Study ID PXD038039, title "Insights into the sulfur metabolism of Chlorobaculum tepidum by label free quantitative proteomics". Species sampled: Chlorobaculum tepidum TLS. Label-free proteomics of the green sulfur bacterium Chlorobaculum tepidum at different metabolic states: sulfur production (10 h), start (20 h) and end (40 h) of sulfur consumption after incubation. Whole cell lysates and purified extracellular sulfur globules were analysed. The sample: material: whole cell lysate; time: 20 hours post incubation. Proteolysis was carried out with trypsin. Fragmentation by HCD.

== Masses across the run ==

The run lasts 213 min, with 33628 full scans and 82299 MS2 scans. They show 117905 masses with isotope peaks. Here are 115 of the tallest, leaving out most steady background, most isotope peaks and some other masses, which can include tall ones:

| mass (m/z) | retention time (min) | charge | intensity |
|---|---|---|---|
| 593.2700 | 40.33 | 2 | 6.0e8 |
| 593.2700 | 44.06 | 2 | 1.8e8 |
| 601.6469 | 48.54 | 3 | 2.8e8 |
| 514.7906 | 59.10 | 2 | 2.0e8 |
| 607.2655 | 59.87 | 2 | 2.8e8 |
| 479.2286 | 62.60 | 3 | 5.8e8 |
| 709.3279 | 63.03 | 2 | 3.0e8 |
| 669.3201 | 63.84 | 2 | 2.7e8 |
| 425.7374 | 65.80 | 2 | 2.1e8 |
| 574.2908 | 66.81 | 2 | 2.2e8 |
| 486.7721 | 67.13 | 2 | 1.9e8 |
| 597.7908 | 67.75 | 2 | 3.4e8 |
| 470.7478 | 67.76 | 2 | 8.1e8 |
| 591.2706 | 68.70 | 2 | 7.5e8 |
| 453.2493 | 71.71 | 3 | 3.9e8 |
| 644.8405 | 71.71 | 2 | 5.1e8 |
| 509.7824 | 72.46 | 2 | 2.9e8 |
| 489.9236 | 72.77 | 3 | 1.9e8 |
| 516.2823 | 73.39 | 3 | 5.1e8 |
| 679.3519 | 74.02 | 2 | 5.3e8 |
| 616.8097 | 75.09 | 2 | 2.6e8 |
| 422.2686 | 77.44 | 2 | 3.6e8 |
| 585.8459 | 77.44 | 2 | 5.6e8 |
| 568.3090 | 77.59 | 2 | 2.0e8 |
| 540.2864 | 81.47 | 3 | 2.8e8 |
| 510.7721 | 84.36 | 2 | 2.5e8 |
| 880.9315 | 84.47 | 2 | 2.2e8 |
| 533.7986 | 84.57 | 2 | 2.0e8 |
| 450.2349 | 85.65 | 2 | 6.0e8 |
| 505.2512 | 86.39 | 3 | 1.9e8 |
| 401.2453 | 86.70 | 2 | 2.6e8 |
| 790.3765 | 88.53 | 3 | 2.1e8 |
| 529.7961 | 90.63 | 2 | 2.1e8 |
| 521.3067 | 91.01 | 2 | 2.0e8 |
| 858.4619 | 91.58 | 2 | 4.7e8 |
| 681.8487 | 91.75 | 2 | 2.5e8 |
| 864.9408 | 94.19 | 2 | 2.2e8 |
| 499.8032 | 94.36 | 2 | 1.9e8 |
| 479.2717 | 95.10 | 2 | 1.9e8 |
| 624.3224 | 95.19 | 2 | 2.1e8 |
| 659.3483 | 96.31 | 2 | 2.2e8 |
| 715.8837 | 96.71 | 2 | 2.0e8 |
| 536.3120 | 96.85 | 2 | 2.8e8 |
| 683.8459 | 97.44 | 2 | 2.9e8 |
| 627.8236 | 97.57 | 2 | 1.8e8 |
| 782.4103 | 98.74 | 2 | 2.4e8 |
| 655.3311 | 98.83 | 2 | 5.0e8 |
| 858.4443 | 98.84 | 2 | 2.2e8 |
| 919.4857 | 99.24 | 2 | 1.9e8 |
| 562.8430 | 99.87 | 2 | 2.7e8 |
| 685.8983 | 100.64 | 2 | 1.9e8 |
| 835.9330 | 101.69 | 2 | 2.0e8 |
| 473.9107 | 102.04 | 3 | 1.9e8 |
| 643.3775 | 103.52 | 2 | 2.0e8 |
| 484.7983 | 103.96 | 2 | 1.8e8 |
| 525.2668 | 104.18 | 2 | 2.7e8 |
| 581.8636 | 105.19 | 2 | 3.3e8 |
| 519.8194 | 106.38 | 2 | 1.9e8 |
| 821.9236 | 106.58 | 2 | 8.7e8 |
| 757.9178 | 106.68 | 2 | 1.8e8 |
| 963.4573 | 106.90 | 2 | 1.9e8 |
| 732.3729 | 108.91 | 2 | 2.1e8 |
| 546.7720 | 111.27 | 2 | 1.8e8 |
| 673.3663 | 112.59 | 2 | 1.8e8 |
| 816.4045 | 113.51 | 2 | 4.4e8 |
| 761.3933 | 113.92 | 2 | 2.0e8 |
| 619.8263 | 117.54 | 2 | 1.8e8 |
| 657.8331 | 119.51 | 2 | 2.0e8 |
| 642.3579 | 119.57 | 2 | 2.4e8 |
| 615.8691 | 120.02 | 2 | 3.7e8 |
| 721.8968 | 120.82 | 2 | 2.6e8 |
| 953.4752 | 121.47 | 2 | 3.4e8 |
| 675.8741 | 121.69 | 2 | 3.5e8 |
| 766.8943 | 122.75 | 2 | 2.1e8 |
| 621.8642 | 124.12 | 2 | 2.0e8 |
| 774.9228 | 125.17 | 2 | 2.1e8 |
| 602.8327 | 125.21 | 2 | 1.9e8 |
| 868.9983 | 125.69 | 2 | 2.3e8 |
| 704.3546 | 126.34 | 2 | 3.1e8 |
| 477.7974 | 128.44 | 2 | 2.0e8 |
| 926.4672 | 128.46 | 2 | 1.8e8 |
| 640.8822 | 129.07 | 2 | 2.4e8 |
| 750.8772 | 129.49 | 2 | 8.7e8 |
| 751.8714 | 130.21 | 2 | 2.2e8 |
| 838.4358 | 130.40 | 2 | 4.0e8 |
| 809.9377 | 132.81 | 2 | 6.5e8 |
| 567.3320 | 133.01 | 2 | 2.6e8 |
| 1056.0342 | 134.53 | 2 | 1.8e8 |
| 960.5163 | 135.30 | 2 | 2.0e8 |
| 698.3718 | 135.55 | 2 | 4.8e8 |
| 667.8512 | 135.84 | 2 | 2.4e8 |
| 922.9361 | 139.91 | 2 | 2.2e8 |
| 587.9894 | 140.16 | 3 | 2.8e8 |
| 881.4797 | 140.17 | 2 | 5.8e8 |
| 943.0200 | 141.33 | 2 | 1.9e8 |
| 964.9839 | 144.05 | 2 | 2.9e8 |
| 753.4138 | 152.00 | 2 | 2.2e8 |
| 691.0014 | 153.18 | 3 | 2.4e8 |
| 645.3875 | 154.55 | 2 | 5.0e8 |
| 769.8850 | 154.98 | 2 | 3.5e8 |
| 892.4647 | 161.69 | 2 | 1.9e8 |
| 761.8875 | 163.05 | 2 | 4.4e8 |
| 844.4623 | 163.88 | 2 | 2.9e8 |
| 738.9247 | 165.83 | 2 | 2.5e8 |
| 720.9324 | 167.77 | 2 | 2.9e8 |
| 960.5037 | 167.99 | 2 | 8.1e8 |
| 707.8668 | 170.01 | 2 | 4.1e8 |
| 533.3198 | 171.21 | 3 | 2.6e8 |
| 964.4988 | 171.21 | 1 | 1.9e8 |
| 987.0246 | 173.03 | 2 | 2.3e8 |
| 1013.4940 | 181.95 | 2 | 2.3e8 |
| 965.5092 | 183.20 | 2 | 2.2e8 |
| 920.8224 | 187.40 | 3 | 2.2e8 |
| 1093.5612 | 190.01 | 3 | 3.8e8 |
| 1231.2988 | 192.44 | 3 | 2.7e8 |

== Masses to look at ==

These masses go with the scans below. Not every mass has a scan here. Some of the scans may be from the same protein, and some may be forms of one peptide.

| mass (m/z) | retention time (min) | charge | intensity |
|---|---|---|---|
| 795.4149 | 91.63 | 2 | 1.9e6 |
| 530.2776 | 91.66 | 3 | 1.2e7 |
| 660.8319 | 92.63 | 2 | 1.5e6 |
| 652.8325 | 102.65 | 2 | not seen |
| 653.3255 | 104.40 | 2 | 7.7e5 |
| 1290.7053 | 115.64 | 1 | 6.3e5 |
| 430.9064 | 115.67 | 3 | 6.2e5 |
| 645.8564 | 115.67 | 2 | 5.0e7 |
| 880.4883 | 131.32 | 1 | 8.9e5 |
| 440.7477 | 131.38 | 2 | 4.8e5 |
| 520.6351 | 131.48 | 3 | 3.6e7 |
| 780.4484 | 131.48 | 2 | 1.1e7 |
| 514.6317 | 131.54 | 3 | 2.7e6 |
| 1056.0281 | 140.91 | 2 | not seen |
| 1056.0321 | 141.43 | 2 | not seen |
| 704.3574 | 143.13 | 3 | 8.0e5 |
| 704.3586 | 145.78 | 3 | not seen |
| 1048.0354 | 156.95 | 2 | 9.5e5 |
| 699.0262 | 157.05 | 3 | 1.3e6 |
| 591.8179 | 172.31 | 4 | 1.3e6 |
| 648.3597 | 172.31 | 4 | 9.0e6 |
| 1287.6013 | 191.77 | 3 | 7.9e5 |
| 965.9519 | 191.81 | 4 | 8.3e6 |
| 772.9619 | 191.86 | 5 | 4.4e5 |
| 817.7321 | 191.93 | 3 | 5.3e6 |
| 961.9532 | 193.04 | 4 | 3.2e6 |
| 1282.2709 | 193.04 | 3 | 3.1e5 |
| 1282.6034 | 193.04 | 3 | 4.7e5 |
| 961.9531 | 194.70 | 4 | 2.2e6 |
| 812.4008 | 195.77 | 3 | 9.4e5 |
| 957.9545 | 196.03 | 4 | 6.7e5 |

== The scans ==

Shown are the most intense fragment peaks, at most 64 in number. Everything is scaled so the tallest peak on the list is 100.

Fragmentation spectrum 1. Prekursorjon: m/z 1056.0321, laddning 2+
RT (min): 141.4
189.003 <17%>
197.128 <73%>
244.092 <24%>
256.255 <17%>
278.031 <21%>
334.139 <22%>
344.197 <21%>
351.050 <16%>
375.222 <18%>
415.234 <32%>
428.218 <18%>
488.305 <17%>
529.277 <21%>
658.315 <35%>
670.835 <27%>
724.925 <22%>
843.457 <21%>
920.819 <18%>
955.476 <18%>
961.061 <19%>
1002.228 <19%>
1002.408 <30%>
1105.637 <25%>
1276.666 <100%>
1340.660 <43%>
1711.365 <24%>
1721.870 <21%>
Interpreted peaks: 197.128: b2; 344.197: b3; 375.222: y3; 415.234: b4; 488.305: y4; 529.277: b5; 658.315: b6; 670.835: y12++; 843.457: y8-CH4SO; 1276.666: y12-CH4SO; 1340.660: y12
ID: PVFANELPAHQGM(+15.99)QSLIDK
Estimated confidence: 85%

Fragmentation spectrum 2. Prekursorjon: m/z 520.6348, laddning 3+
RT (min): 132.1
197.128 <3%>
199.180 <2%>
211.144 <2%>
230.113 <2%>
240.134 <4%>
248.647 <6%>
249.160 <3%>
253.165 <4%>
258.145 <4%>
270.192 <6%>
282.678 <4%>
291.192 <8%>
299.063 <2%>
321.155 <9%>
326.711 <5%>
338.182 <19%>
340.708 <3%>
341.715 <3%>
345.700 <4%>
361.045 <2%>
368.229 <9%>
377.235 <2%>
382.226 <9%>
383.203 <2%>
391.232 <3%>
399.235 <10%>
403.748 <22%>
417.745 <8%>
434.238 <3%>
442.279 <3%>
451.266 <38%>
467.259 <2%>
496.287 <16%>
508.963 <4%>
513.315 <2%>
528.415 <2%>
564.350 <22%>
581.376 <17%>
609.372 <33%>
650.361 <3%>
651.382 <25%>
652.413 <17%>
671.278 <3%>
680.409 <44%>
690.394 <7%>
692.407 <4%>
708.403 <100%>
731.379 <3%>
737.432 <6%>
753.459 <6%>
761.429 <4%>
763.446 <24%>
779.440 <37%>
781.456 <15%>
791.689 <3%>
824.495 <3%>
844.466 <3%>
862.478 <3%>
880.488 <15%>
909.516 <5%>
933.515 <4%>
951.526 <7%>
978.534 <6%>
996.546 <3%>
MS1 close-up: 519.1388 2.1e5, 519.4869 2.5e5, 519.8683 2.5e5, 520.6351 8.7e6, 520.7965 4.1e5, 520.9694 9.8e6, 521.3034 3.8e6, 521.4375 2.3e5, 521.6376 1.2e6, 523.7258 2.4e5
Interpreted peaks: 211.144: int. PL; 230.113: int. TAG; 240.134: b4-NH3++; 248.647: b4++; 253.165: b2-NH3; 258.145: int. GSL; 270.192: b2; 282.678: y4++; 321.155: y2-NH3; 338.182: y2; 340.708: b6++; 345.700: y6-H2O++; 382.226: b7-H2O++; 383.203: int. REP; 391.232: b7++; 399.235: b3; 417.745: b8-H2O++; 434.238: y3-NH3; 451.266: y3; 467.259: y9-H2O++; 496.287: b4; 564.350: y4; 581.376: a5; 609.372: b5; 651.382: y5; 652.413: a6; 680.409: b6; 690.394: y6-H2O; 708.403: y6; 753.459: a7; 761.429: y7-H2O; 763.446: b7-H2O; 779.440: y7; 781.456: b7; 862.478: y8-H2O; 880.488: y8; 909.516: b9; 933.515: y9-H2O; 951.526: y9; 978.534: b10-H2O; 996.546: b10
ID: LREPLATAGSLLYR
Estimated confidence: 99%

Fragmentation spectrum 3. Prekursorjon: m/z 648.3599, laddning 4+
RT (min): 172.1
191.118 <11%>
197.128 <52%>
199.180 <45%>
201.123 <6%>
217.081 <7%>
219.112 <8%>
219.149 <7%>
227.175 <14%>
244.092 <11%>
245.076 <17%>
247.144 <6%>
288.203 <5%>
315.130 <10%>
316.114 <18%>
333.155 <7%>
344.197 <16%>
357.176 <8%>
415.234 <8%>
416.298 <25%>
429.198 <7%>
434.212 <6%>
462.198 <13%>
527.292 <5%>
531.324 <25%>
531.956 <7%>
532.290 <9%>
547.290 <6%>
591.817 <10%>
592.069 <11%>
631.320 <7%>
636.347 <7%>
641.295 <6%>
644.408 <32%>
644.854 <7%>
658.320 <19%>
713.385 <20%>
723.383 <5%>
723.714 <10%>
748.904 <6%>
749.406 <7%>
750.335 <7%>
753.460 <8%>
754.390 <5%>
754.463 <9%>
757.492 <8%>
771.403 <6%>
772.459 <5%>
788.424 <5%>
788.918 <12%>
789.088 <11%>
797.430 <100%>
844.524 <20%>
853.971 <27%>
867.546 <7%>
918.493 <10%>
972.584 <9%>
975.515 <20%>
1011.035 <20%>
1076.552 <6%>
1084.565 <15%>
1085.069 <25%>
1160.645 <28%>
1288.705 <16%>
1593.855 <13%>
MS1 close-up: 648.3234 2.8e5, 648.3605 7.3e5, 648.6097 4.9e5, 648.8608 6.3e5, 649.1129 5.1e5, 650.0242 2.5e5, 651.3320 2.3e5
Interpreted peaks: 191.118: int. FA-CO; 197.128: int. PV; 199.180: a2; 201.123: int. SL; 219.112: int. FA; 219.149: int. VF-CO; 227.175: b2; 244.092: int. NE; 247.144: int. VF; 288.203: y2; 315.130: int. ANE; 333.155: int. FAN; 344.197: int. PVF; 357.176: int. NEL; 415.234: int. PVFA; 416.298: y3; 434.212: int. PAHQ; 462.198: int. FANE; 531.324: y4; 531.956: y14+++; 532.290: y14+++ isotope; 591.817: y21++++; 592.069: y21++++ isotope; 636.347: y11-NH3++; 644.408: y5; 644.854: y11++; 658.320: int. PVFANE; 713.385: y12++; 723.383: y19+++; 723.714: y19+++ isotope; 748.904: y13++; 749.406: y13++ isotope; 757.492: y6; 788.424: y14-H2O++; 788.918: y14-NH3++; 797.430: y14++; 844.524: y7; 853.971: y15++; 918.493: y16++; 972.584: y8; 975.515: y17++; 1011.035: y18++; 1084.565: y19++; 1085.069: y19++ isotope; 1160.645: y10; 1288.705: y11; 1593.855: y14
ID: LLPVFANELPAHQGMQSLIDKIR
Estimated confidence: 99%

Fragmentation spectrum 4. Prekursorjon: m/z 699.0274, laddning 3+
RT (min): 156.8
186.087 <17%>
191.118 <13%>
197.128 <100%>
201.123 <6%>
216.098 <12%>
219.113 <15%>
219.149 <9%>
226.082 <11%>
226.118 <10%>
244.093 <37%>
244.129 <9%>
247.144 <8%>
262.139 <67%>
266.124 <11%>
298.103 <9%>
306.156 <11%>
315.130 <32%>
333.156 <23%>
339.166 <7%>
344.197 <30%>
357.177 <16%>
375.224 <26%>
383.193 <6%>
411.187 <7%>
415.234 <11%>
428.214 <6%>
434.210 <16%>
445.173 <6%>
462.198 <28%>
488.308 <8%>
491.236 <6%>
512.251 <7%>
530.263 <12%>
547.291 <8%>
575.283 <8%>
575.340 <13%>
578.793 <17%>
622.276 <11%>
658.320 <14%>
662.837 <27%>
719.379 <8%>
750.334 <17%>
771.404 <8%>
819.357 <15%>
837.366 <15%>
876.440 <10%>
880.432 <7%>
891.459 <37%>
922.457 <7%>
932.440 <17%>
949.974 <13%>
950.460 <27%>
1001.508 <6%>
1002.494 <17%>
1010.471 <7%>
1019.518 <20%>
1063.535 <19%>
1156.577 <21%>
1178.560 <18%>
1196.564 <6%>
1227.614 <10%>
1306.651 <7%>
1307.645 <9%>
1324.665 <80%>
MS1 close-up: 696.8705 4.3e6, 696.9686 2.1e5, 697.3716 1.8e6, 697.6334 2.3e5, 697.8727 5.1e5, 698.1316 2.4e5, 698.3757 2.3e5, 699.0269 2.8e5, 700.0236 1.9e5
Compared with scan 1, the neutral mass is about 15.99 Da lighter. Recurring here: scan 1's b2, b3, b4, b6, y3 and y4. Shifted by that mass, divided by the ion's charge: scan 1's y12 to 1324.665, y12++ to 662.837.
Interpreted peaks: 186.087: int. AN; 191.118: int. FA-CO; 197.128: b2; 201.123: int. SL; 216.098: int. QS; 219.113: int. FA; 219.149: int. VF-CO; 226.082: int. NE-H2O; 244.093: int. NE; 244.129: y2-H2O; 247.144: int. VF; 262.139: y2; 266.124: int. HQ; 306.156: int. PAH; 315.130: int. ANE; 333.156: int. FAN; 339.166: int. NEL-H2O; 344.197: b3; 357.177: int. NEL; 375.224: y3; 415.234: b4; 428.214: int. ANEL; 462.198: int. FANE; 488.308: y4; 491.236: int. PAHQG; 512.251: b5-NH3; 530.263: b10-NH3++; 575.340: y5; 578.793: y10++; 622.276: int. PAHQGM; 658.320: b6; 662.837: y12++; 719.379: y13++; 771.404: b7; 876.440: y16++; 891.459: y8; 949.974: y17++; 1001.508: y9-H2O; 1002.494: y9-NH3; 1019.518: y9; 1156.577: y10; 1227.614: y11; 1306.651: y12-H2O; 1307.645: y12-NH3; 1324.665: y12
ID: PVFANELPAHQGMQSLIDK
Estimated confidence: 99%

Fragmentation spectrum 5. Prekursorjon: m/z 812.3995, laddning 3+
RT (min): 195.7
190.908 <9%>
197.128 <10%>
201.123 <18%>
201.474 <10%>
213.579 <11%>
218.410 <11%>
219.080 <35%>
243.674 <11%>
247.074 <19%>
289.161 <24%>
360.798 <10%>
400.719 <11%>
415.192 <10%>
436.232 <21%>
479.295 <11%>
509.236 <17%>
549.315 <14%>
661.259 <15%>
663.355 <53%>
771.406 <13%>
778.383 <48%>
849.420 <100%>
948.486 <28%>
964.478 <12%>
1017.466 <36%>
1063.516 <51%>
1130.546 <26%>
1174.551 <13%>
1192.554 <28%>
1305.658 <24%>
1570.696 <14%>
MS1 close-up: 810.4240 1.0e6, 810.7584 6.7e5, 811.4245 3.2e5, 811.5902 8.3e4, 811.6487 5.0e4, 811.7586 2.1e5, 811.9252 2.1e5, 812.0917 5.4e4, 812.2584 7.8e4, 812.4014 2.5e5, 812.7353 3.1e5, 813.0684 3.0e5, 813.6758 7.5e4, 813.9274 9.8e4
Interpreted peaks: 219.080: a2; 247.074: b2; 289.161: y2; 415.192: int. TGQQ; 436.232: y3; 509.236: b9++; 549.315: y4; 661.259: b6; 663.355: y5; 778.383: y6; 849.420: y7; 948.486: y8; 1017.466: b9; 1063.516: y9; 1130.546: b10; 1174.551: y10-H2O; 1192.554: y10
ID: DMTGQQIKDILEDVADNLFNR
Estimated confidence: 99%

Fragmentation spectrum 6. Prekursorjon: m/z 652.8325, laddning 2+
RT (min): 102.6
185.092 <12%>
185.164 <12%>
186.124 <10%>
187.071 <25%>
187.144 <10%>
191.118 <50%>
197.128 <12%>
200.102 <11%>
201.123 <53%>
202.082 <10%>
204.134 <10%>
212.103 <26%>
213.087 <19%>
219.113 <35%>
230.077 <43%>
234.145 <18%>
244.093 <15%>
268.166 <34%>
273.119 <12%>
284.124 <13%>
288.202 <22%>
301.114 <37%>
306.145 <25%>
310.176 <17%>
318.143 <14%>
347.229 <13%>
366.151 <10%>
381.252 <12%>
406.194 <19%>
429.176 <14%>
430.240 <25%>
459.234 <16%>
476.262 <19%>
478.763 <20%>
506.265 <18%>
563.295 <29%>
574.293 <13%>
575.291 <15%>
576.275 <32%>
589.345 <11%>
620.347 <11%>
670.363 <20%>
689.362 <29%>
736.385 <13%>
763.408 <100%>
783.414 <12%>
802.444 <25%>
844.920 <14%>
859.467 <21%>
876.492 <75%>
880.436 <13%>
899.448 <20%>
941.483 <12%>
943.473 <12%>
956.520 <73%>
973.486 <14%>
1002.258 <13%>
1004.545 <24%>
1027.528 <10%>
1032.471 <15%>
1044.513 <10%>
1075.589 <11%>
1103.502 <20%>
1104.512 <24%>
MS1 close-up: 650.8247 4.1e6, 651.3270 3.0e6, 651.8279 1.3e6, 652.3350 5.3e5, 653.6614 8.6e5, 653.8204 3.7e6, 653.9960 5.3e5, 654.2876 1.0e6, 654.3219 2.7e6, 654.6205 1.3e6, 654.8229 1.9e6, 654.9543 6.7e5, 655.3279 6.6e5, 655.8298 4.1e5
Interpreted peaks: 202.082: a2; 230.077: b2; 273.119: a3; 301.114: b3; 429.176: b4; 430.240: y8-NH3++; 459.234: y4-NH3; 476.262: y4; 563.295: y5; 763.408: y7; 859.467: y8-NH3; 876.492: y8; 1004.545: y9; 1075.589: y10
ID: NDAQISLSPGFR
Estimated confidence: 99%

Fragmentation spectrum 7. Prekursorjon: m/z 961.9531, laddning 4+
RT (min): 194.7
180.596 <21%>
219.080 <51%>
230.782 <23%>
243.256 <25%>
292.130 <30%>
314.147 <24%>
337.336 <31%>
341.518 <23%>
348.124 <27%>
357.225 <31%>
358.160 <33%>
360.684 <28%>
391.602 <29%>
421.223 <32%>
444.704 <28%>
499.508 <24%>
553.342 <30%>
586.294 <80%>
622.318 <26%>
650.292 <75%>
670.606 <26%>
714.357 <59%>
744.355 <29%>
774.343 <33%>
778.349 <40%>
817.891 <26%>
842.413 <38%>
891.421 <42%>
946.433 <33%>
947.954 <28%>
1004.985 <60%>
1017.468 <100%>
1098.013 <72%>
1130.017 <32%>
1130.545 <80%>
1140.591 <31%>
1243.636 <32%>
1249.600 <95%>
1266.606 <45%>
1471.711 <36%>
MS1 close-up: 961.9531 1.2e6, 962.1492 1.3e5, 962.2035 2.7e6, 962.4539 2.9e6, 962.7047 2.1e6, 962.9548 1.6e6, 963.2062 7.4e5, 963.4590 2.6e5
Interpreted peaks: 219.080: a2; 314.147: int. GQQ; 348.124: b3; 357.225: y3-CH4SO; 358.160: int. LED; 421.223: y3; 444.704: y8-H2O++; 586.294: y6-CH4SO; 622.318: b11++; 650.292: y6; 714.357: y7-CH4SO; 744.355: b13++; 774.343: b7; 778.349: y7; 842.413: y8-CH4SO; 1017.468: b9; 1098.013: y19-CH4SO++; 1130.017: y19++; 1130.545: b10; 1243.636: b11; 1249.600: y11-CH4SO; 1266.606: b22++
ID: DMTGQQIKDILEDVADNLFNRDPFYQQGGDM(+15.99)VR
Estimated confidence: 90%

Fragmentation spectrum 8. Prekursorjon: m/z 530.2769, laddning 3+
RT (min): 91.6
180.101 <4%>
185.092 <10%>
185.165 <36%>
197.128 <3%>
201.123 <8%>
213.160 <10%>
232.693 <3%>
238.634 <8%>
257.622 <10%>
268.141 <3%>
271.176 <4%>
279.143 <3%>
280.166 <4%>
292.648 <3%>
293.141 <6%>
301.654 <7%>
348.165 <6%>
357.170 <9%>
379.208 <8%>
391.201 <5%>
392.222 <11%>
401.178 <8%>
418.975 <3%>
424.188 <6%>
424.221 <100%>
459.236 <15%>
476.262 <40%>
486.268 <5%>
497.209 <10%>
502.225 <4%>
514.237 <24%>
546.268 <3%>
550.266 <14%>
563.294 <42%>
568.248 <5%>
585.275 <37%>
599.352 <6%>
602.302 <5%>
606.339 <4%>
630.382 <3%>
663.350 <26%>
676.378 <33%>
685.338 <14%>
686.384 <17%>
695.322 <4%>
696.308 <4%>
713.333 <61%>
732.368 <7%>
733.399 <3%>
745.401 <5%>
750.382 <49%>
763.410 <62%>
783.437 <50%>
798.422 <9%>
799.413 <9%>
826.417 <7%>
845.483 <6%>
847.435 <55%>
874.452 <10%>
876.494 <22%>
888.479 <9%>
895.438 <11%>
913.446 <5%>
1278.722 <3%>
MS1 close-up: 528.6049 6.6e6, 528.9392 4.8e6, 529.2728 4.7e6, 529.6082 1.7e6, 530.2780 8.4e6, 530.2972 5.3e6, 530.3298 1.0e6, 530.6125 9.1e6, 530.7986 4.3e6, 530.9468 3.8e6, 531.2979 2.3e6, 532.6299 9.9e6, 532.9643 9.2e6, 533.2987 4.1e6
Against scan 6, this peptide measures about 284.16 Da heavier. Shared peaks include that scan's y4, y5, y7 and y8. Moved by the same mass: that scan's b2 to 514.237 (b4 here), b3 to 585.275 (b5 here), b4 to 713.333 (b6 here).
Interpreted peaks: 185.092: int. SP; 201.123: int. IS; 238.634: y4++; 257.622: b4++; 268.141: b2-NH3; 293.141: b5++; 348.165: b6-H2O++; 357.170: b6++; 379.208: y3; 459.236: y4-NH3; 476.262: y4; 497.209: b4-NH3; 514.237: b4; 546.268: y5-NH3; 563.294: y5; 568.248: b5-NH3; 585.275: b5; 676.378: y6; 685.338: a6; 695.322: b6-H2O; 696.308: b6-NH3; 713.333: b6; 745.401: y7-H2O; 763.410: y7; 798.422: a7; 826.417: b7; 876.494: y8; 895.438: b8-H2O; 913.446: b8
ID: QRNDAQISLSPGFR
Estimated confidence: 99%
Another precursor seems to contribute: IVPSLEM(+15.99)VR, charge 2, m/z 530.30; its peaks: 213.160: b2; 550.266: y4; 663.350: y5; 750.382: y6; 847.435: y7

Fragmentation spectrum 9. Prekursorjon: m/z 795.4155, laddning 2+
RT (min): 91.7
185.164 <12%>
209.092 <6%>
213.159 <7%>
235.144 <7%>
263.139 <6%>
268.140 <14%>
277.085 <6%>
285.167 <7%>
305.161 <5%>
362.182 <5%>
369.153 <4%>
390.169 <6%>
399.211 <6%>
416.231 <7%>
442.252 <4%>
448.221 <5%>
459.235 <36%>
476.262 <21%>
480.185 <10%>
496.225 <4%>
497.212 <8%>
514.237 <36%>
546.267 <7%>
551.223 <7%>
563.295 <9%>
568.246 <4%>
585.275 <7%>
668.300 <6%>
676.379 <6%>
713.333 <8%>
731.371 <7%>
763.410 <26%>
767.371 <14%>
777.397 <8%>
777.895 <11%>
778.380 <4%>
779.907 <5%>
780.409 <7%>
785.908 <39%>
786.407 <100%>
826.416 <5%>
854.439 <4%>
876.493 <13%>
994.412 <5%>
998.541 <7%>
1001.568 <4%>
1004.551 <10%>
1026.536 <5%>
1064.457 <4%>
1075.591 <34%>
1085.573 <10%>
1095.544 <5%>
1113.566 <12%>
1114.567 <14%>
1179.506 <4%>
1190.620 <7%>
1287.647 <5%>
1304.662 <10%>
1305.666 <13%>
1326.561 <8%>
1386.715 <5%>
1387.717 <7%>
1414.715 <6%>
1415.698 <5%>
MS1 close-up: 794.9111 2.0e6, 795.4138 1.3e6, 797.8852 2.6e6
Interpreted peaks: 268.140: b2-NH3; 285.167: b2; 305.161: y2-NH3; 362.182: y3-NH3; 399.211: b3; 448.221: b8-H2O++; 459.235: y4-NH3; 476.262: y4; 496.225: b4-H2O; 497.212: b4-NH3; 514.237: b4; 546.267: y5-NH3; 563.295: y5; 568.246: b5-NH3; 585.275: b5; 676.379: y6; 713.333: b6; 763.410: y7; 785.908: prec-H2O++; 786.407: prec-NH3++; 826.416: b7; 876.493: y8; 998.541: a9; 1004.551: y9; 1026.536: b9; 1075.591: y10; 1085.573: a10; 1113.566: b10; 1114.567: b10 isotope; 1190.620: y11; 1304.662: y12; 1305.666: y12 isotope; 1386.715: a13; 1387.717: a13 isotope; 1414.715: b13
ID: QRNDAQISLSPGFR selected as M+1
Estimated confidence: 99%

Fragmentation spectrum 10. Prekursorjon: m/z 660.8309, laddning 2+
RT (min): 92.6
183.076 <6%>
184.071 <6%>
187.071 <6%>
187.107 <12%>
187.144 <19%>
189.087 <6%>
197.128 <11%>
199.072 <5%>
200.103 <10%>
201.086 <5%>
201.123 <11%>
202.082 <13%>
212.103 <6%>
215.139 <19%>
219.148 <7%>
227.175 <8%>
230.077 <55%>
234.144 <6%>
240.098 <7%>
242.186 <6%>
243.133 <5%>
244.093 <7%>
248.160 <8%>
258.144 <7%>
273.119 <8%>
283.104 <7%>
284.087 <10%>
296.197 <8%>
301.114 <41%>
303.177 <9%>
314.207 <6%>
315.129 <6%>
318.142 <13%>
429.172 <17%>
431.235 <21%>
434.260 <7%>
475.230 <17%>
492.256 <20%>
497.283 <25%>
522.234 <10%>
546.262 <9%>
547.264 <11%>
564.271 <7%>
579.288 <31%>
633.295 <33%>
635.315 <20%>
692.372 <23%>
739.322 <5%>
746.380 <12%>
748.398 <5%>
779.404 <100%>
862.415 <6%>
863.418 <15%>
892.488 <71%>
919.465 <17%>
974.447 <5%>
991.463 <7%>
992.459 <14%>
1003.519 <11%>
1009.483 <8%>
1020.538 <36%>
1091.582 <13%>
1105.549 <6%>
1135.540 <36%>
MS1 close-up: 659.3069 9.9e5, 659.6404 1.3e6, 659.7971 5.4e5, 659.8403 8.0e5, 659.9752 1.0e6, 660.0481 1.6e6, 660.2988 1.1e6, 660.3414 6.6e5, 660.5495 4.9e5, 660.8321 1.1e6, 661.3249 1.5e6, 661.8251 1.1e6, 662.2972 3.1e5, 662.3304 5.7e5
Compared with scan 6, this peptide measures about 16.00 Da heavier. Shared peaks include scan 6's b2, b3 and b4. Shifted by that mass: that scan's y4 to 492.256, y5 to 579.288, y7 to 779.404, y8 to 892.488, y9 to 1020.538.
Interpreted peaks: 183.076: int. SP(+15.99)-H2O; 187.071: int. DA; 200.103: int. AQ; 201.086: int. SP(+15.99); 201.123: int. IS; 202.082: a2; 230.077: b2; 273.119: a3; 283.104: b3-H2O; 284.087: b3-NH3; 296.197: int. ISL-H2O; 301.114: b3; 314.207: int. ISL; 315.129: int. DAQ; 318.142: int. P(+15.99)GF; 429.172: b4; 475.230: y4-NH3; 492.256: y4; 579.288: y5; 692.372: y6; 779.404: y7; 892.488: y8; 1003.519: y9-NH3; 1020.538: y9; 1091.582: y10
ID: NDAQISLSP(+15.99)GFR
Estimated confidence: 70%

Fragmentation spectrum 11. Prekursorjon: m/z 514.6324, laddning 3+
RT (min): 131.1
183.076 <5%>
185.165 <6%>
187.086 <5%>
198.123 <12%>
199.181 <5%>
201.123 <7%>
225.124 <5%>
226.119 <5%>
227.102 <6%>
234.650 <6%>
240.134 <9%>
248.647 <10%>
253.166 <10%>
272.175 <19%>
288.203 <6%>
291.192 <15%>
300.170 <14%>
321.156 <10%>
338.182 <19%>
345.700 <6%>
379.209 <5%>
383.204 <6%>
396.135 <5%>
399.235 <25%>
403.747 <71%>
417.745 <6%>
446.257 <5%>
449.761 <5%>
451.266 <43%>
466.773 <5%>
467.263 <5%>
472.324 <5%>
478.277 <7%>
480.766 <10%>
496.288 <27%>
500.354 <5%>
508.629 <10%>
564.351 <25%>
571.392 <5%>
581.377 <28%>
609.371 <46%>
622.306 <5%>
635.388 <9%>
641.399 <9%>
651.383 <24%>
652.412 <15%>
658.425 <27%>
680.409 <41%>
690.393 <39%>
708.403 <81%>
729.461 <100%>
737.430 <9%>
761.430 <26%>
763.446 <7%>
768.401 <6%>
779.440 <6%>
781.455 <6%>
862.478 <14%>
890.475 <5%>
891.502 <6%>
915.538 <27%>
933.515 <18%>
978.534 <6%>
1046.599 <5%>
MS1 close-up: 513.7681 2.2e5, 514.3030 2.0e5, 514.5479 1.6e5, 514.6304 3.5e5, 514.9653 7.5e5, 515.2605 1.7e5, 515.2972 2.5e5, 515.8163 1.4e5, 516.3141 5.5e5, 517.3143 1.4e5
Compared with scan 2, this peptide measures about 18.01 Da lighter. Recurring here: that scan's b5, b6, y2, y3, y4, y5, y6 and y7. Moved by the same mass: scan 2's b7 to 763.446, b9 to 891.502, b10 to 978.534, y8 to 862.478, y9 to 933.515.
Interpreted peaks: 201.123: int. SL; 226.119: int. AT(-18.01)A; 227.102: int. EP; 240.134: b4-NH3++; 248.647: b4++; 253.166: b2-NH3; 321.156: y2-NH3; 338.182: y2; 345.700: y6-H2O++; 383.204: int. REP; 399.235: b3; 417.745: b8++; 446.257: b9++; 451.266: y3; 467.263: y9++; 478.277: b4-H2O; 480.766: b10-H2O++; 496.288: b4; 508.629: prec-H2O+++; 564.351: y4; 581.377: a5; 609.371: b5; 651.383: y5; 652.412: a6; 680.409: b6; 690.393: y6-H2O; 708.403: y6; 761.430: y7-H2O; 763.446: b7; 779.440: y7; 862.478: y8; 891.502: b9; 933.515: y9; 978.534: b10; 1046.599: y10
ID: LREPLAT(-18.01)AGSLLYR
Estimated confidence: 75%

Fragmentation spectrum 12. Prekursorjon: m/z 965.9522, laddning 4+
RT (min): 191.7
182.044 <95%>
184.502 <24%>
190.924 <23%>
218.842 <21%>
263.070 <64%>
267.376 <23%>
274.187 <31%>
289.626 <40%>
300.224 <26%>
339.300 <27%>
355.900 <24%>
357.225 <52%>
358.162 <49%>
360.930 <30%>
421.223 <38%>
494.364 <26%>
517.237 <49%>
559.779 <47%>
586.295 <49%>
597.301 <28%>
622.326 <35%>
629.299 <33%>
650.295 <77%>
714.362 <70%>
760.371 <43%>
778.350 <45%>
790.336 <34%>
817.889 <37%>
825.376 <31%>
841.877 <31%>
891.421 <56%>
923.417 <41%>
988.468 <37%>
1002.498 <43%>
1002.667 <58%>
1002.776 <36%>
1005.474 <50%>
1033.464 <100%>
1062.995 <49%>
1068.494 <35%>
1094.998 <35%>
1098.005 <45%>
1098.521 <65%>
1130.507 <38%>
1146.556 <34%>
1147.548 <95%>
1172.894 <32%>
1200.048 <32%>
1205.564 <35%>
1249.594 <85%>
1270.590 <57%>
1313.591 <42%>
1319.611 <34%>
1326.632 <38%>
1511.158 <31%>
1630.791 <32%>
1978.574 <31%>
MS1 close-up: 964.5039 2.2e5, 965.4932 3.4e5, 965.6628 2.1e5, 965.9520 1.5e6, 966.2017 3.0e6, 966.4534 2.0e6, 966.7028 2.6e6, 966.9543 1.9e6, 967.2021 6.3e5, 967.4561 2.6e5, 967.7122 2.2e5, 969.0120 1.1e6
Against scan 7, this peptide measures about 16.00 Da heavier. The peaks in common include scan 7's y3, y6 and y7. Shifted by that mass: scan 7's b7 to 790.336, b9 to 1033.464, b10 to 1146.556.
Interpreted peaks: 263.070: b2; 274.187: y2; 357.225: y3-CH4SO; 358.162: int. LED; 421.223: y3; 517.237: b9++; 586.295: y6-CH4SO; 650.295: y6; 778.350: y7; 790.336: b7; 891.421: y15-CH4SO++; 923.417: y15++; 1005.474: a9; 1033.464: b9; 1130.507: b20-NH3++; 1146.556: b10; 1147.548: b30+++; 1249.594: y11-CH4SO; 1313.591: y11
ID: DM(+15.99)TGQQIKDILEDVADNLFNRDPFYQQGGDM(+15.99)VR
Estimated confidence: 90%

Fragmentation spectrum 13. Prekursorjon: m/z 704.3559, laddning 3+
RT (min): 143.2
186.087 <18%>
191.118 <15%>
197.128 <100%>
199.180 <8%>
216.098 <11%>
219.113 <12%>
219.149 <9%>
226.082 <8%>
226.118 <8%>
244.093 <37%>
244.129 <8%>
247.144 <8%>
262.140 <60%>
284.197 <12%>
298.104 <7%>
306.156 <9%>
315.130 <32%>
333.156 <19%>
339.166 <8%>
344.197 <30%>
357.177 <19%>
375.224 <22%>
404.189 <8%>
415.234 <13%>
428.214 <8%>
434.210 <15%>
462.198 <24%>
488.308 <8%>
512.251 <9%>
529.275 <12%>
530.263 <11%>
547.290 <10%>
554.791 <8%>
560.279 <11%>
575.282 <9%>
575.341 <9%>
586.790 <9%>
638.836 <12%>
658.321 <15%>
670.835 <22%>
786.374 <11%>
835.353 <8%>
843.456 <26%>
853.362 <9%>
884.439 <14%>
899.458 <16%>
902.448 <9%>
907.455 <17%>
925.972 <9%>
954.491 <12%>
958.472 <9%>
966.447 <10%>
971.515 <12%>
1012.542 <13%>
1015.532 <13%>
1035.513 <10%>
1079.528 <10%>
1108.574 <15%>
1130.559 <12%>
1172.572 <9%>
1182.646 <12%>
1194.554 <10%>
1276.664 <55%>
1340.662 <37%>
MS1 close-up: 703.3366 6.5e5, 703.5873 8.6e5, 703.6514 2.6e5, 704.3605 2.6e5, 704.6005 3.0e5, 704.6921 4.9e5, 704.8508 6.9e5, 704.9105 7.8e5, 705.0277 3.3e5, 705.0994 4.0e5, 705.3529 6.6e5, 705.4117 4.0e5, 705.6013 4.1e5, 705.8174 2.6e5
The same neutral mass as scan 1, at another charge, but 2 min later. Recurring here: scan 1's b3, b4, b5, b6, y3, y4, y12 and y12++.
Interpreted peaks: 186.087: int. AN; 191.118: int. FA-CO; 197.128: b2; 216.098: int. QS; 219.113: int. FA; 219.149: int. VF-CO; 226.082: int. NE-H2O; 244.093: int. NE; 244.129: y2-H2O; 247.144: int. VF; 262.140: y2; 306.156: int. PAH; 315.130: int. ANE; 333.156: int. FAN; 339.166: int. NEL-H2O; 344.197: b3; 357.177: int. NEL; 375.224: y3; 415.234: b4; 428.214: int. ANEL; 462.198: int. FANE; 488.308: y4; 512.251: b5-NH3; 529.275: b5; 530.263: b10-NH3++; 554.791: y10-CH4SO++; 575.341: y5; 586.790: y10++; 638.836: y12-CH4SO++; 658.321: b6; 670.835: y12++; 843.456: y8-CH4SO; 884.439: y16++; 907.455: y8; 971.515: y9-CH4SO; 1035.513: y9; 1108.574: y10-CH4SO; 1172.572: y10; 1276.664: y12-CH4SO; 1340.662: y12
ID: PVFANELPAHQGM(+15.99)QSLIDK
Estimated confidence: 99%

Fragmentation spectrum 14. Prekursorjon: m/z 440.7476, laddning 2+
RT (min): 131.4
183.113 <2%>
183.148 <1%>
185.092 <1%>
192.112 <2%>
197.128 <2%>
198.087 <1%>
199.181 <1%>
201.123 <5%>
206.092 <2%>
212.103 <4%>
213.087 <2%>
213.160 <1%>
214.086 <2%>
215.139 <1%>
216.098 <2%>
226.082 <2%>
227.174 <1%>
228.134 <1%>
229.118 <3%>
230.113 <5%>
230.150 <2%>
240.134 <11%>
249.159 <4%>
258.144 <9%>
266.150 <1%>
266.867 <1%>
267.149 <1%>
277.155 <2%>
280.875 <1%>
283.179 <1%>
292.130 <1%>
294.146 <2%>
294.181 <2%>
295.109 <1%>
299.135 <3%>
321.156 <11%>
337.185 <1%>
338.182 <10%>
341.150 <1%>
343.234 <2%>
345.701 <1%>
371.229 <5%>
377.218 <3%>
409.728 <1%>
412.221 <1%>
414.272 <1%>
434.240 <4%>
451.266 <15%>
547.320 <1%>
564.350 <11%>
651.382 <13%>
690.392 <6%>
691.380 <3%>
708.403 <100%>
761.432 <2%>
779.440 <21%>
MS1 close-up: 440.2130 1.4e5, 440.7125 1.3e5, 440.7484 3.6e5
Relative to scan 2, the neutral mass is about 679.40 Da lighter. The peaks in common include scan 2's y2, y3, y4, y5, y6 and y7. Shifted by that mass: scan 2's b9 to 230.113 (b3 here).
Interpreted peaks: 183.113: int. SL-H2O; 198.087: int. AGS-H2O; 199.181: int. LL-CO; 201.123: int. SL; 212.103: b3-H2O; 216.098: int. AGS; 227.174: int. LL; 230.113: b3; 240.134: int. GSL-H2O; 249.159: int. LY-CO; 258.144: int. GSL; 277.155: int. LY; 299.135: b4-H2O; 321.156: y2-NH3; 338.182: y2; 345.701: y6-H2O++; 371.229: int. GSLL; 412.221: b5-H2O; 434.240: y3-NH3; 451.266: y3; 547.320: y4-NH3; 564.350: y4; 651.382: y5; 690.392: y6-H2O; 691.380: y6-NH3; 708.403: y6; 761.432: y7-H2O; 779.440: y7
ID: TAGSLLYR
Estimated confidence: 99%

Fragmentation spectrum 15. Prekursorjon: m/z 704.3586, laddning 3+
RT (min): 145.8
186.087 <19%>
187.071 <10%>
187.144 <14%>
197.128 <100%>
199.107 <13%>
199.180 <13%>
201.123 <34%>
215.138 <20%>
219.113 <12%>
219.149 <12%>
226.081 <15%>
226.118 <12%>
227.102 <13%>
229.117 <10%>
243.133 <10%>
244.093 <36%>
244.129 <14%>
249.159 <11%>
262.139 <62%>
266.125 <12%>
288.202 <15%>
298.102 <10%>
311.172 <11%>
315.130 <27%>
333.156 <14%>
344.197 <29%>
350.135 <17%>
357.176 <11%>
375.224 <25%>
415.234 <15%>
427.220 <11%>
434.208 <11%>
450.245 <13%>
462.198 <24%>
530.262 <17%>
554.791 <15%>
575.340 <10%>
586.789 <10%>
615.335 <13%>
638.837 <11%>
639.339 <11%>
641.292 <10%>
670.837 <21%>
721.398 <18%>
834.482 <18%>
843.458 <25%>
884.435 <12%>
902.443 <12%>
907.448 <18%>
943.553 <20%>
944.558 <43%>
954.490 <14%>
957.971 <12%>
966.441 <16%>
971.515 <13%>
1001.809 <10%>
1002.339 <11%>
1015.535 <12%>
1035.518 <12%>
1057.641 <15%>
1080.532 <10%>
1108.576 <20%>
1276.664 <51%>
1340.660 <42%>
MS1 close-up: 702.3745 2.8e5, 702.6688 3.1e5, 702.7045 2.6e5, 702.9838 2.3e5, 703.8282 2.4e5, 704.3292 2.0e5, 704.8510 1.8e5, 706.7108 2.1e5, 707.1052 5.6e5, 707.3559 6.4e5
The same neutral mass as scan 1, at another charge, but 4 min later. The peaks in common include scan 1's b2, b3, b4, y3, y12 and y12++.
Interpreted peaks: 197.128: b2; 244.129: y2-H2O; 262.139: y2; 315.130: int. ANE; 333.156: int. FAN; 344.197: b3; 357.176: int. NEL; 375.224: y3; 415.234: b4; 462.198: int. FANE; 530.262: b10-NH3++; 554.791: y10-CH4SO++; 575.340: y5; 586.789: y10++; 638.837: y12-CH4SO++; 639.339: y12-CH4SO++ isotope; 641.292: b6-NH3; 670.837: y12++; 843.458: y8-CH4SO; 884.435: y16++; 907.448: y8; 957.971: y17++; 971.515: y9-CH4SO; 1035.518: y9; 1108.576: y10-CH4SO; 1276.664: y12-CH4SO; 1340.660: y12
ID: PVFANELPAHQGM(+15.99)QSLIDK
Estimated confidence: 99%

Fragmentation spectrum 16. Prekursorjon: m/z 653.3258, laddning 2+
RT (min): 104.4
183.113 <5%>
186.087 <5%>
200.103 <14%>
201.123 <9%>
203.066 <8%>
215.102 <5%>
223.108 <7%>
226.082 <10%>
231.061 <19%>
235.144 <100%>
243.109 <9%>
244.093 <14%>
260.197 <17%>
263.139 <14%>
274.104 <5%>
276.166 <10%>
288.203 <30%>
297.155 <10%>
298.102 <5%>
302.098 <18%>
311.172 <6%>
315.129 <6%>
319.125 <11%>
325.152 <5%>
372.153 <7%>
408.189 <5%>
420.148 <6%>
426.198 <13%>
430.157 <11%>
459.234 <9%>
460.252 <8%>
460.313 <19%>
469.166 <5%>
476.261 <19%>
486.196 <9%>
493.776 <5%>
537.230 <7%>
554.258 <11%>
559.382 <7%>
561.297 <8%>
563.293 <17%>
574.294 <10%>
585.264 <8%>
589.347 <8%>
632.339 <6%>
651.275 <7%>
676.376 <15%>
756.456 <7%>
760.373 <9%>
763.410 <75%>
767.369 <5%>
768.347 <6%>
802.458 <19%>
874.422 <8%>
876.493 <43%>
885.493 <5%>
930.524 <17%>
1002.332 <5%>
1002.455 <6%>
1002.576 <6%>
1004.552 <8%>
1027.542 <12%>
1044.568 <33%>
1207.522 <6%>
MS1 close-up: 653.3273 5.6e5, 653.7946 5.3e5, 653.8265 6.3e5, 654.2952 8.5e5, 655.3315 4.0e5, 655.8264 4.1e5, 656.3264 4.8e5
Compared with scan 6, this peptide measures about 0.99 Da heavier. Recurring here: scan 6's y4, y5, y7, y8 and y9. Shifted by that mass: scan 6's b2 to 231.061, b3 to 302.098, b4 to 430.157.
Interpreted peaks: 203.066: a2; 231.061: b2; 274.104: a3; 302.098: b3; 315.129: int. DAQ; 430.157: b4; 459.234: y4-NH3; 476.261: y4; 493.776: y9-H2O++; 563.293: y5; 676.376: y6; 763.410: y7; 876.493: y8; 1004.552: y9
ID: N(+0.98)DAQISLSPGFR
Estimated confidence: 98%

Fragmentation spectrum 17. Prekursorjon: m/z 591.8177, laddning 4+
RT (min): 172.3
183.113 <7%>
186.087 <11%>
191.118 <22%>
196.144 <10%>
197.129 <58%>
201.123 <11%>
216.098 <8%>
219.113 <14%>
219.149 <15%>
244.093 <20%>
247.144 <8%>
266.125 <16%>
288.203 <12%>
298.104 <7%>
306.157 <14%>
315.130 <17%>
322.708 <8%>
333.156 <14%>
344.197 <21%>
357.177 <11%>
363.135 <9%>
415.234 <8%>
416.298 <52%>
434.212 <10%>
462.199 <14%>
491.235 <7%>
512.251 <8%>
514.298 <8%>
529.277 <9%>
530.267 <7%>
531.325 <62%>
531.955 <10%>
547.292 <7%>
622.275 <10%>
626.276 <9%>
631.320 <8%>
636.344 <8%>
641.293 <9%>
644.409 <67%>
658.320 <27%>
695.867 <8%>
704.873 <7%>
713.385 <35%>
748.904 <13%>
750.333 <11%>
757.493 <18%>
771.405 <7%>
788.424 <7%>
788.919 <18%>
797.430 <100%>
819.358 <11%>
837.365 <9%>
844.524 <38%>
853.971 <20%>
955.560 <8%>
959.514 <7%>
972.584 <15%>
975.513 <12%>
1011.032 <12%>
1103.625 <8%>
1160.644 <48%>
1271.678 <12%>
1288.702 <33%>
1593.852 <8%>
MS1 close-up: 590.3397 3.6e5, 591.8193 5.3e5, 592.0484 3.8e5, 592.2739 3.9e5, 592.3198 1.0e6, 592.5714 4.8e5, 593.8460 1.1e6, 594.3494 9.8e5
Relative to scan 3, the neutral mass is about 226.17 Da lighter. The two peak together, so the shorter may have broken off the longer in the ion source. Recurring here: that scan's y12++, y13++, y14, y14++, y14+++, y15++, y17++ and y18++.
Interpreted peaks: 183.113: int. SL-H2O; 186.087: int. AN; 191.118: int. FA-CO; 197.129: b2; 201.123: int. SL; 216.098: int. QS; 219.113: int. FA; 219.149: int. VF-CO; 244.093: int. NE; 247.144: int. VF; 266.125: int. HQ; 288.203: y2; 306.157: int. PAH; 315.130: int. ANE; 322.708: y5++; 333.156: int. FAN; 344.197: b3; 357.177: int. NEL; 415.234: b4; 416.298: y3; 434.212: int. PAHQ; 462.199: int. FANE; 491.235: int. PAHQG; 512.251: b5-NH3; 514.298: y4-NH3; 529.277: b5; 530.267: b10-NH3++; 531.325: y4; 531.955: y14+++; 622.275: int. PAHQGM; 631.320: b12++; 636.344: y11-NH3++; 641.293: b6-NH3; 644.409: y5; 658.320: b6; 704.873: y12-NH3++; 713.385: y12++; 748.904: y13++; 757.493: y6; 771.405: b7; 788.424: y14-H2O++; 788.919: y14-NH3++; 797.430: y14++; 844.524: y7; 853.971: y15++; 955.560: y8-NH3; 972.584: y8; 975.513: y17++; 1011.032: y18++; 1103.625: y9; 1160.644: y10; 1271.678: y11-NH3; 1288.702: y11; 1593.852: y14
ID: PVFANELPAHQGMQSLIDKIR
Estimated confidence: 99%

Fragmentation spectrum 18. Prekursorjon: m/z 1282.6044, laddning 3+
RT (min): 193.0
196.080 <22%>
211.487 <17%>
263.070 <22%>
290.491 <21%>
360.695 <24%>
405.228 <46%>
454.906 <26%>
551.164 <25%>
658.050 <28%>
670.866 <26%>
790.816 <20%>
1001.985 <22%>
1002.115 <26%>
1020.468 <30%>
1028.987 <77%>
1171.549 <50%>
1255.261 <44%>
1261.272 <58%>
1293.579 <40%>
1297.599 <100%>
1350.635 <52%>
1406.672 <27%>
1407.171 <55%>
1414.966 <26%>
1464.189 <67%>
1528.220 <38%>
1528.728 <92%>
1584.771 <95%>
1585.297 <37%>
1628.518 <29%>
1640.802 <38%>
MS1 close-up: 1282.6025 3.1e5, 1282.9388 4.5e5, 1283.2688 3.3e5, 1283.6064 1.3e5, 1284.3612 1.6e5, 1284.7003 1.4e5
Interpreted peaks: 263.070: b2; 405.228: y3; 1020.468: y17-NH3++; 1028.987: y17++; 1171.549: y20++; 1293.579: y22++; 1297.599: y11; 1406.672: y24++; 1407.171: y24++ isotope; 1464.189: y25++; 1528.220: y26++; 1528.728: y26++ isotope; 1584.771: y27++
ID: DM(+15.99)TGQQIKDILEDVADNLFNRDPFYQQGGDMVR selected as M+1
Estimated confidence: 90%

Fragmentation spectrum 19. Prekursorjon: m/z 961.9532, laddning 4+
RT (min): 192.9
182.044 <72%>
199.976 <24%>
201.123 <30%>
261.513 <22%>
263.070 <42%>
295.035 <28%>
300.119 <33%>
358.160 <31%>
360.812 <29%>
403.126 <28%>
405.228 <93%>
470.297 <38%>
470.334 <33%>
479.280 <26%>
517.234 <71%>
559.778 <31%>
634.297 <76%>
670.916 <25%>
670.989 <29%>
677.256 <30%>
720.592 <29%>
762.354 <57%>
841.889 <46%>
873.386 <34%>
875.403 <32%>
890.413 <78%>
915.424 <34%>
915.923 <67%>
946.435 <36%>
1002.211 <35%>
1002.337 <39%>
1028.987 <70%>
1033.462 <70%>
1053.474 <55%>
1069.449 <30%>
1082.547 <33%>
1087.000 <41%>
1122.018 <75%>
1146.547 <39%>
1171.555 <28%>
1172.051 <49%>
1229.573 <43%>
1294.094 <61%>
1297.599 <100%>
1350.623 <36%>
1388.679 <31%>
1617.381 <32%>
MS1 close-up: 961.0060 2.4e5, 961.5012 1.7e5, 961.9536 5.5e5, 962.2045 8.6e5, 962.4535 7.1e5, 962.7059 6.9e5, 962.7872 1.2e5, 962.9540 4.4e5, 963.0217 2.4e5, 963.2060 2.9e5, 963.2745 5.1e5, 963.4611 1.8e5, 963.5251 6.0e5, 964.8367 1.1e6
Against scan 12, this peptide measures about 16.00 Da lighter. Shared peaks include scan 12's b2, b9, b9++ and b10. Moved by the same mass, divided by the ion's charge: scan 12's y3 to 405.228, y6 to 634.297, y7 to 762.354, y11 to 1297.599, y15++ to 915.424.
Interpreted peaks: 263.070: b2; 300.119: b3-CH4SO; 358.160: int. LED; 403.126: b4-H2O; 405.228: y3; 470.297: int. IKDI; 517.234: b9++; 634.297: y6; 677.256: b6; 762.354: y7; 841.889: y14++; 873.386: y8-NH3; 890.413: y8; 915.424: y15++; 915.923: y15++ isotope; 1028.987: y17++; 1033.462: b9; 1053.474: y9; 1082.547: b10-CH4SO; 1122.018: y19++; 1146.547: b10; 1171.555: y20++; 1172.051: y20++ isotope; 1297.599: y11; 1388.679: b12
ID: DM(+15.99)TGQQIKDILEDVADNLFNRDPFYQQGGDMVR
Estimated confidence: 99%

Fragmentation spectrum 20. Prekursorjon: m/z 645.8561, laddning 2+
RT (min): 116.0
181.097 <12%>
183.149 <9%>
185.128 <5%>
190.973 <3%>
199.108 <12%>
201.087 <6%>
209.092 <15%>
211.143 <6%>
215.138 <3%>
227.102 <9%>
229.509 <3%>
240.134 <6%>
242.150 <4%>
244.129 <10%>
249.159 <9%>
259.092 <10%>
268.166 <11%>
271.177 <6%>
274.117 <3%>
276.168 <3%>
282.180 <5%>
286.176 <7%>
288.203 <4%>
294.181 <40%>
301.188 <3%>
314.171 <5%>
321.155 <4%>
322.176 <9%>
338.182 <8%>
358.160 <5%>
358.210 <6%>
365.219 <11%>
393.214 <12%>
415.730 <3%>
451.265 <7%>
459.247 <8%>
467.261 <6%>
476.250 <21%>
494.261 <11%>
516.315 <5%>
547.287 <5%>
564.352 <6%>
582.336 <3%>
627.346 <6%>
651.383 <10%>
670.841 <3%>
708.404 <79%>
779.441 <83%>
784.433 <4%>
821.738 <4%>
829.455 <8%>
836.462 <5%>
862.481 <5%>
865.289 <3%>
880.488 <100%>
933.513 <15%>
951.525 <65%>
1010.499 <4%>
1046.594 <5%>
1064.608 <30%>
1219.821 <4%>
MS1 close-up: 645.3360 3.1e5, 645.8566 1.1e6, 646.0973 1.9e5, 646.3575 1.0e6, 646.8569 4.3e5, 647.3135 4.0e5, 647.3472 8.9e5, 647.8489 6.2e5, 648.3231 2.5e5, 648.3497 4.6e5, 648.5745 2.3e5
Relative to scan 2, this peptide measures about 269.18 Da lighter. Recurring here: scan 2's y2, y3, y4, y5, y6, y7, y8 and y9. Moved by the same mass: scan 2's b4 to 227.102 (b2 here).
Interpreted peaks: 183.149: int. PL-CO; 185.128: int. LA; 199.108: a2; 209.092: b2-H2O; 211.143: int. PL; 227.102: b2; 244.129: int. ATA; 268.166: int. LAT-H2O; 282.180: int. PLA; 286.176: int. LAT; 321.155: y2-NH3; 322.176: b3-H2O; 338.182: y2; 393.214: b4-H2O; 451.265: y3; 467.261: y9-H2O++; 494.261: b5-H2O; 564.352: y4; 651.383: y5; 708.404: y6; 779.441: y7; 862.481: y8-H2O; 880.488: y8; 933.513: y9-H2O; 951.525: y9; 1046.594: y10-H2O; 1064.608: y10
ID: EPLATAGSLLYR
Estimated confidence: 99%

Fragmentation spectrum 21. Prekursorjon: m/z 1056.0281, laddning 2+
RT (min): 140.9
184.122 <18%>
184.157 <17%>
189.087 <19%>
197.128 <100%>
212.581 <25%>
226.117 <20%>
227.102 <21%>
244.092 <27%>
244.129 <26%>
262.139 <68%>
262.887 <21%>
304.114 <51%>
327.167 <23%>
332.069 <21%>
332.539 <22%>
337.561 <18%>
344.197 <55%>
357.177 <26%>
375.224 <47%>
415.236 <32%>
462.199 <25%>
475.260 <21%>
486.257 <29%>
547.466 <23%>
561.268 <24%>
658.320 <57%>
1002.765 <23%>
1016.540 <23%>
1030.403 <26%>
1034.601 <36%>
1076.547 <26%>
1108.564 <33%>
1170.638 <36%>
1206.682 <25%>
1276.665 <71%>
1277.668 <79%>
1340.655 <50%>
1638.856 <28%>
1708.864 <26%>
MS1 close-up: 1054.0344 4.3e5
Same neutral mass as scan 13, in a different charge state, but 2 min earlier. Shared peaks include scan 13's b2, b3, b4, b6, y2, y3 and y12.
Interpreted peaks: 197.128: b2; 244.129: y2-H2O; 262.139: y2; 344.197: b3; 357.177: int. NEL; 375.224: y3; 415.236: b4; 462.199: int. FANE; 658.320: b6; 1076.547: b10; 1276.665: y12-CH4SO; 1277.668: y12-CH4SO isotope; 1340.655: y12
ID: PVFANELPAHQGM(+15.99)QSLIDK
Estimated confidence: 90%

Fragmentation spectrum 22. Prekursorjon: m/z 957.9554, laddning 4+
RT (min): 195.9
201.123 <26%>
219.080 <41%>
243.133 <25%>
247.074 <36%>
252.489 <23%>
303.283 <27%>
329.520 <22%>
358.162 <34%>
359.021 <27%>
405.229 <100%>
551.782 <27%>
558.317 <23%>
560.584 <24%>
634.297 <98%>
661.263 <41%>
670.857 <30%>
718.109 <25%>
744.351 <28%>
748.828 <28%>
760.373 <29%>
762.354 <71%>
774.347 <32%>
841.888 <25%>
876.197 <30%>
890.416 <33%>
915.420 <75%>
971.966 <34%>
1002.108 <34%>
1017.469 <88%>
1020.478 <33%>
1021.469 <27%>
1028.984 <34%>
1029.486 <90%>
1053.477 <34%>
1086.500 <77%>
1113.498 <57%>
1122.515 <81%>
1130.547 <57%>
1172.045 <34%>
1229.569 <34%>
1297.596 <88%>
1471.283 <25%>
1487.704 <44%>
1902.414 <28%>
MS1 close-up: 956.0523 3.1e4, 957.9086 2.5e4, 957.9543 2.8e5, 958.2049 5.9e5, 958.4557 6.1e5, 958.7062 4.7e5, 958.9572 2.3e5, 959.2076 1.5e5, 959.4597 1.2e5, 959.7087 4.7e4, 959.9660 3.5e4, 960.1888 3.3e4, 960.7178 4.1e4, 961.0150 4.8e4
Against scan 7, this peptide measures about 15.99 Da lighter. Shared peaks include that scan's b7, b9, b10 and b13++. Shifted by that mass: scan 7's y3 to 405.229, y6 to 634.297, y7 to 762.354.
Interpreted peaks: 219.080: a2; 243.133: int. LE; 247.074: b2; 358.162: int. LED; 405.229: y3; 634.297: y6; 661.263: b6; 744.351: b13++; 762.354: y7; 774.347: b7; 841.888: y14++; 890.416: y8; 915.420: y15++; 971.966: y16++; 1017.469: b9; 1020.478: y17-NH3++; 1028.984: y17++; 1053.477: y9; 1086.500: y18++; 1113.498: y19-NH3++; 1122.515: b20-NH3++; 1130.547: b10; 1297.596: y11; 1487.704: b13
ID: DMTGQQIKDILEDVADNLFNRDPFYQQGGDMVR
Estimated confidence: 99%

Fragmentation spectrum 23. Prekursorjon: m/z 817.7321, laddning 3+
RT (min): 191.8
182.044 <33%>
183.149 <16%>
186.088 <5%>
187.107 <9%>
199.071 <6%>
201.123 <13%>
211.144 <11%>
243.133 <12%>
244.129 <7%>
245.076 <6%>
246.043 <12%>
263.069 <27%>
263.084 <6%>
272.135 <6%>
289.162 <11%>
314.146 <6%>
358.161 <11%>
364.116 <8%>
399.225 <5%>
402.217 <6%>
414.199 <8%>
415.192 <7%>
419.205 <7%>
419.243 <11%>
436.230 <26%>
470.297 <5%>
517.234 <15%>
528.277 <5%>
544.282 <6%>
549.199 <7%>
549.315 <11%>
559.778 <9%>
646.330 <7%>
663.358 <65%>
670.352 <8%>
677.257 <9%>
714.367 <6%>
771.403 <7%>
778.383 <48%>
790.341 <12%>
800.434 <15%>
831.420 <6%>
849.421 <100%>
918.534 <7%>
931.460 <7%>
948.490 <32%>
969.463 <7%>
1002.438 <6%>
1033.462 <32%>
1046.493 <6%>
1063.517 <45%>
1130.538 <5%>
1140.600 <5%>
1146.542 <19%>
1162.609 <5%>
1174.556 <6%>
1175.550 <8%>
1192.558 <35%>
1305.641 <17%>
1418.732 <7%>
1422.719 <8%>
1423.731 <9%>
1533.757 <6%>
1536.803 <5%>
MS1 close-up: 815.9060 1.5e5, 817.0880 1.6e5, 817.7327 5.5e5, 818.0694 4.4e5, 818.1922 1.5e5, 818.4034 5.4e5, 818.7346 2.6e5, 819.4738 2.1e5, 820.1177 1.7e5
Relative to scan 5, the neutral mass is about 16.00 Da heavier. Recurring here: that scan's y3, y4, y5, y6, y7, y8, y9 and y10. Shifted by that mass, divided by the ion's charge: that scan's b2 to 263.069, b6 to 677.257, b9 to 1033.462, b9++ to 517.234, b10 to 1146.542.
Interpreted peaks: 186.088: int. GQ; 199.071: b2-CH4SO; 243.133: int. LE; 244.129: int. KD; 245.076: int. ED; 263.069: b2; 272.135: y2-NH3; 289.162: y2; 314.146: int. GQQ; 358.161: int. LED; 364.116: b3; 414.199: int. ADNL; 415.192: int. TGQQ; 419.205: y3-NH3; 436.230: y3; 470.297: int. IKDI; 517.234: b9++; 549.199: b5; 549.315: y4; 646.330: y5-NH3; 663.358: y5; 677.257: b6; 778.383: y6; 790.341: b7; 849.421: y7; 931.460: y8-NH3; 948.490: y8; 969.463: b9-CH4SO; 1033.462: b9; 1046.493: y9-NH3; 1063.517: y9; 1146.542: b10; 1174.556: y10-H2O; 1175.550: y10-H2O isotope; 1192.558: y10; 1305.641: y11; 1418.732: y12; 1533.757: y13
ID: DM(+15.99)TGQQIKDILEDVADNLFNR
Estimated confidence: 99%

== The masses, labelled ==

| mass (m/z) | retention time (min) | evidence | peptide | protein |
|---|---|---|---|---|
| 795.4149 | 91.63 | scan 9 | QRNDAQISLSPGFR selected as M+1 | soxB |
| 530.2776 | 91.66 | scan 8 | QRNDAQISLSPGFR | soxB |
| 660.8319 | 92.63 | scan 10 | NDAQISLSP(+15.99)GFR (uncertain) | soxB, if the peptide is right |
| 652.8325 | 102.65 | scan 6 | NDAQISLSPGFR | soxB |
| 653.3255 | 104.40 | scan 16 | N(+0.98)DAQISLSPGFR | soxB |
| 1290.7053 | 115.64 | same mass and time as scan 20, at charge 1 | EPLATAGSLLYR | soxB |
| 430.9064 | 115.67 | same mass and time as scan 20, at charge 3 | EPLATAGSLLYR | soxB |
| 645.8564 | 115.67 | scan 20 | EPLATAGSLLYR | soxB |
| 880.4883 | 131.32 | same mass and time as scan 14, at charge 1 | TAGSLLYR | soxB |
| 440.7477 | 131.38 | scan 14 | TAGSLLYR | soxB |
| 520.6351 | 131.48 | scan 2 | LREPLATAGSLLYR | soxB |
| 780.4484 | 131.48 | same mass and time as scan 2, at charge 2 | LREPLATAGSLLYR | soxB |
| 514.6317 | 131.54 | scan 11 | LREPLAT(-18.01)AGSLLYR (uncertain) | soxB, if the peptide is right |
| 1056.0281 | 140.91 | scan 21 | PVFANELPAHQGM(+15.99)QSLIDK | soxB |
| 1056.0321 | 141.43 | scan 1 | PVFANELPAHQGM(+15.99)QSLIDK | soxB |
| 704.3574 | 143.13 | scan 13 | PVFANELPAHQGM(+15.99)QSLIDK | soxB |
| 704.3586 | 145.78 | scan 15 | PVFANELPAHQGM(+15.99)QSLIDK | soxB |
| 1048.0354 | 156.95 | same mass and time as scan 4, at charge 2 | PVFANELPAHQGMQSLIDK | soxB |
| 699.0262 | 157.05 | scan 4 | PVFANELPAHQGMQSLIDK | soxB |
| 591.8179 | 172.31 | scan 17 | PVFANELPAHQGMQSLIDKIR | soxB |
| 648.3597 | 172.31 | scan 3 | LLPVFANELPAHQGMQSLIDKIR | soxB |
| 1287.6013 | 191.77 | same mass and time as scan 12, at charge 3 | DM(+15.99)TGQQIKDILEDVADNLFNRDPFYQQGGDM(+15.99)VR | soxB |
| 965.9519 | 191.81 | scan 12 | DM(+15.99)TGQQIKDILEDVADNLFNRDPFYQQGGDM(+15.99)VR | soxB |
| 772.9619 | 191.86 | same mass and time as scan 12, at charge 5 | DM(+15.99)TGQQIKDILEDVADNLFNRDPFYQQGGDM(+15.99)VR | soxB |
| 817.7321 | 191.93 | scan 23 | DM(+15.99)TGQQIKDILEDVADNLFNR | soxB |
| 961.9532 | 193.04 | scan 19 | DM(+15.99)TGQQIKDILEDVADNLFNRDPFYQQGGDMVR | soxB |
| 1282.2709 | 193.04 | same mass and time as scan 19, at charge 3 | DM(+15.99)TGQQIKDILEDVADNLFNRDPFYQQGGDMVR | soxB |
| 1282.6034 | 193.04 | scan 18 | DM(+15.99)TGQQIKDILEDVADNLFNRDPFYQQGGDMVR selected as M+1 | soxB |
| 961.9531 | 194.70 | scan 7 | DMTGQQIKDILEDVADNLFNRDPFYQQGGDM(+15.99)VR | soxB |
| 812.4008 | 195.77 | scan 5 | DMTGQQIKDILEDVADNLFNR | soxB |
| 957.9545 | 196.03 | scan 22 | DMTGQQIKDILEDVADNLFNRDPFYQQGGDMVR | soxB |

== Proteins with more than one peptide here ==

- Scans 1, 2, 3, 4, 5, 6, 7, 8, 9, 12, 13, 14, 15, 16, 17, 18, 19, 20, 21, 22 and 23: 10 peptides of Sulfur oxidation protein SoxB (soxB, Q8KDM5). These scans cover residues 392-414, 421-434, 452-465 and 496-528 of its 616 residues. Scans 10 and 11 may belong here too.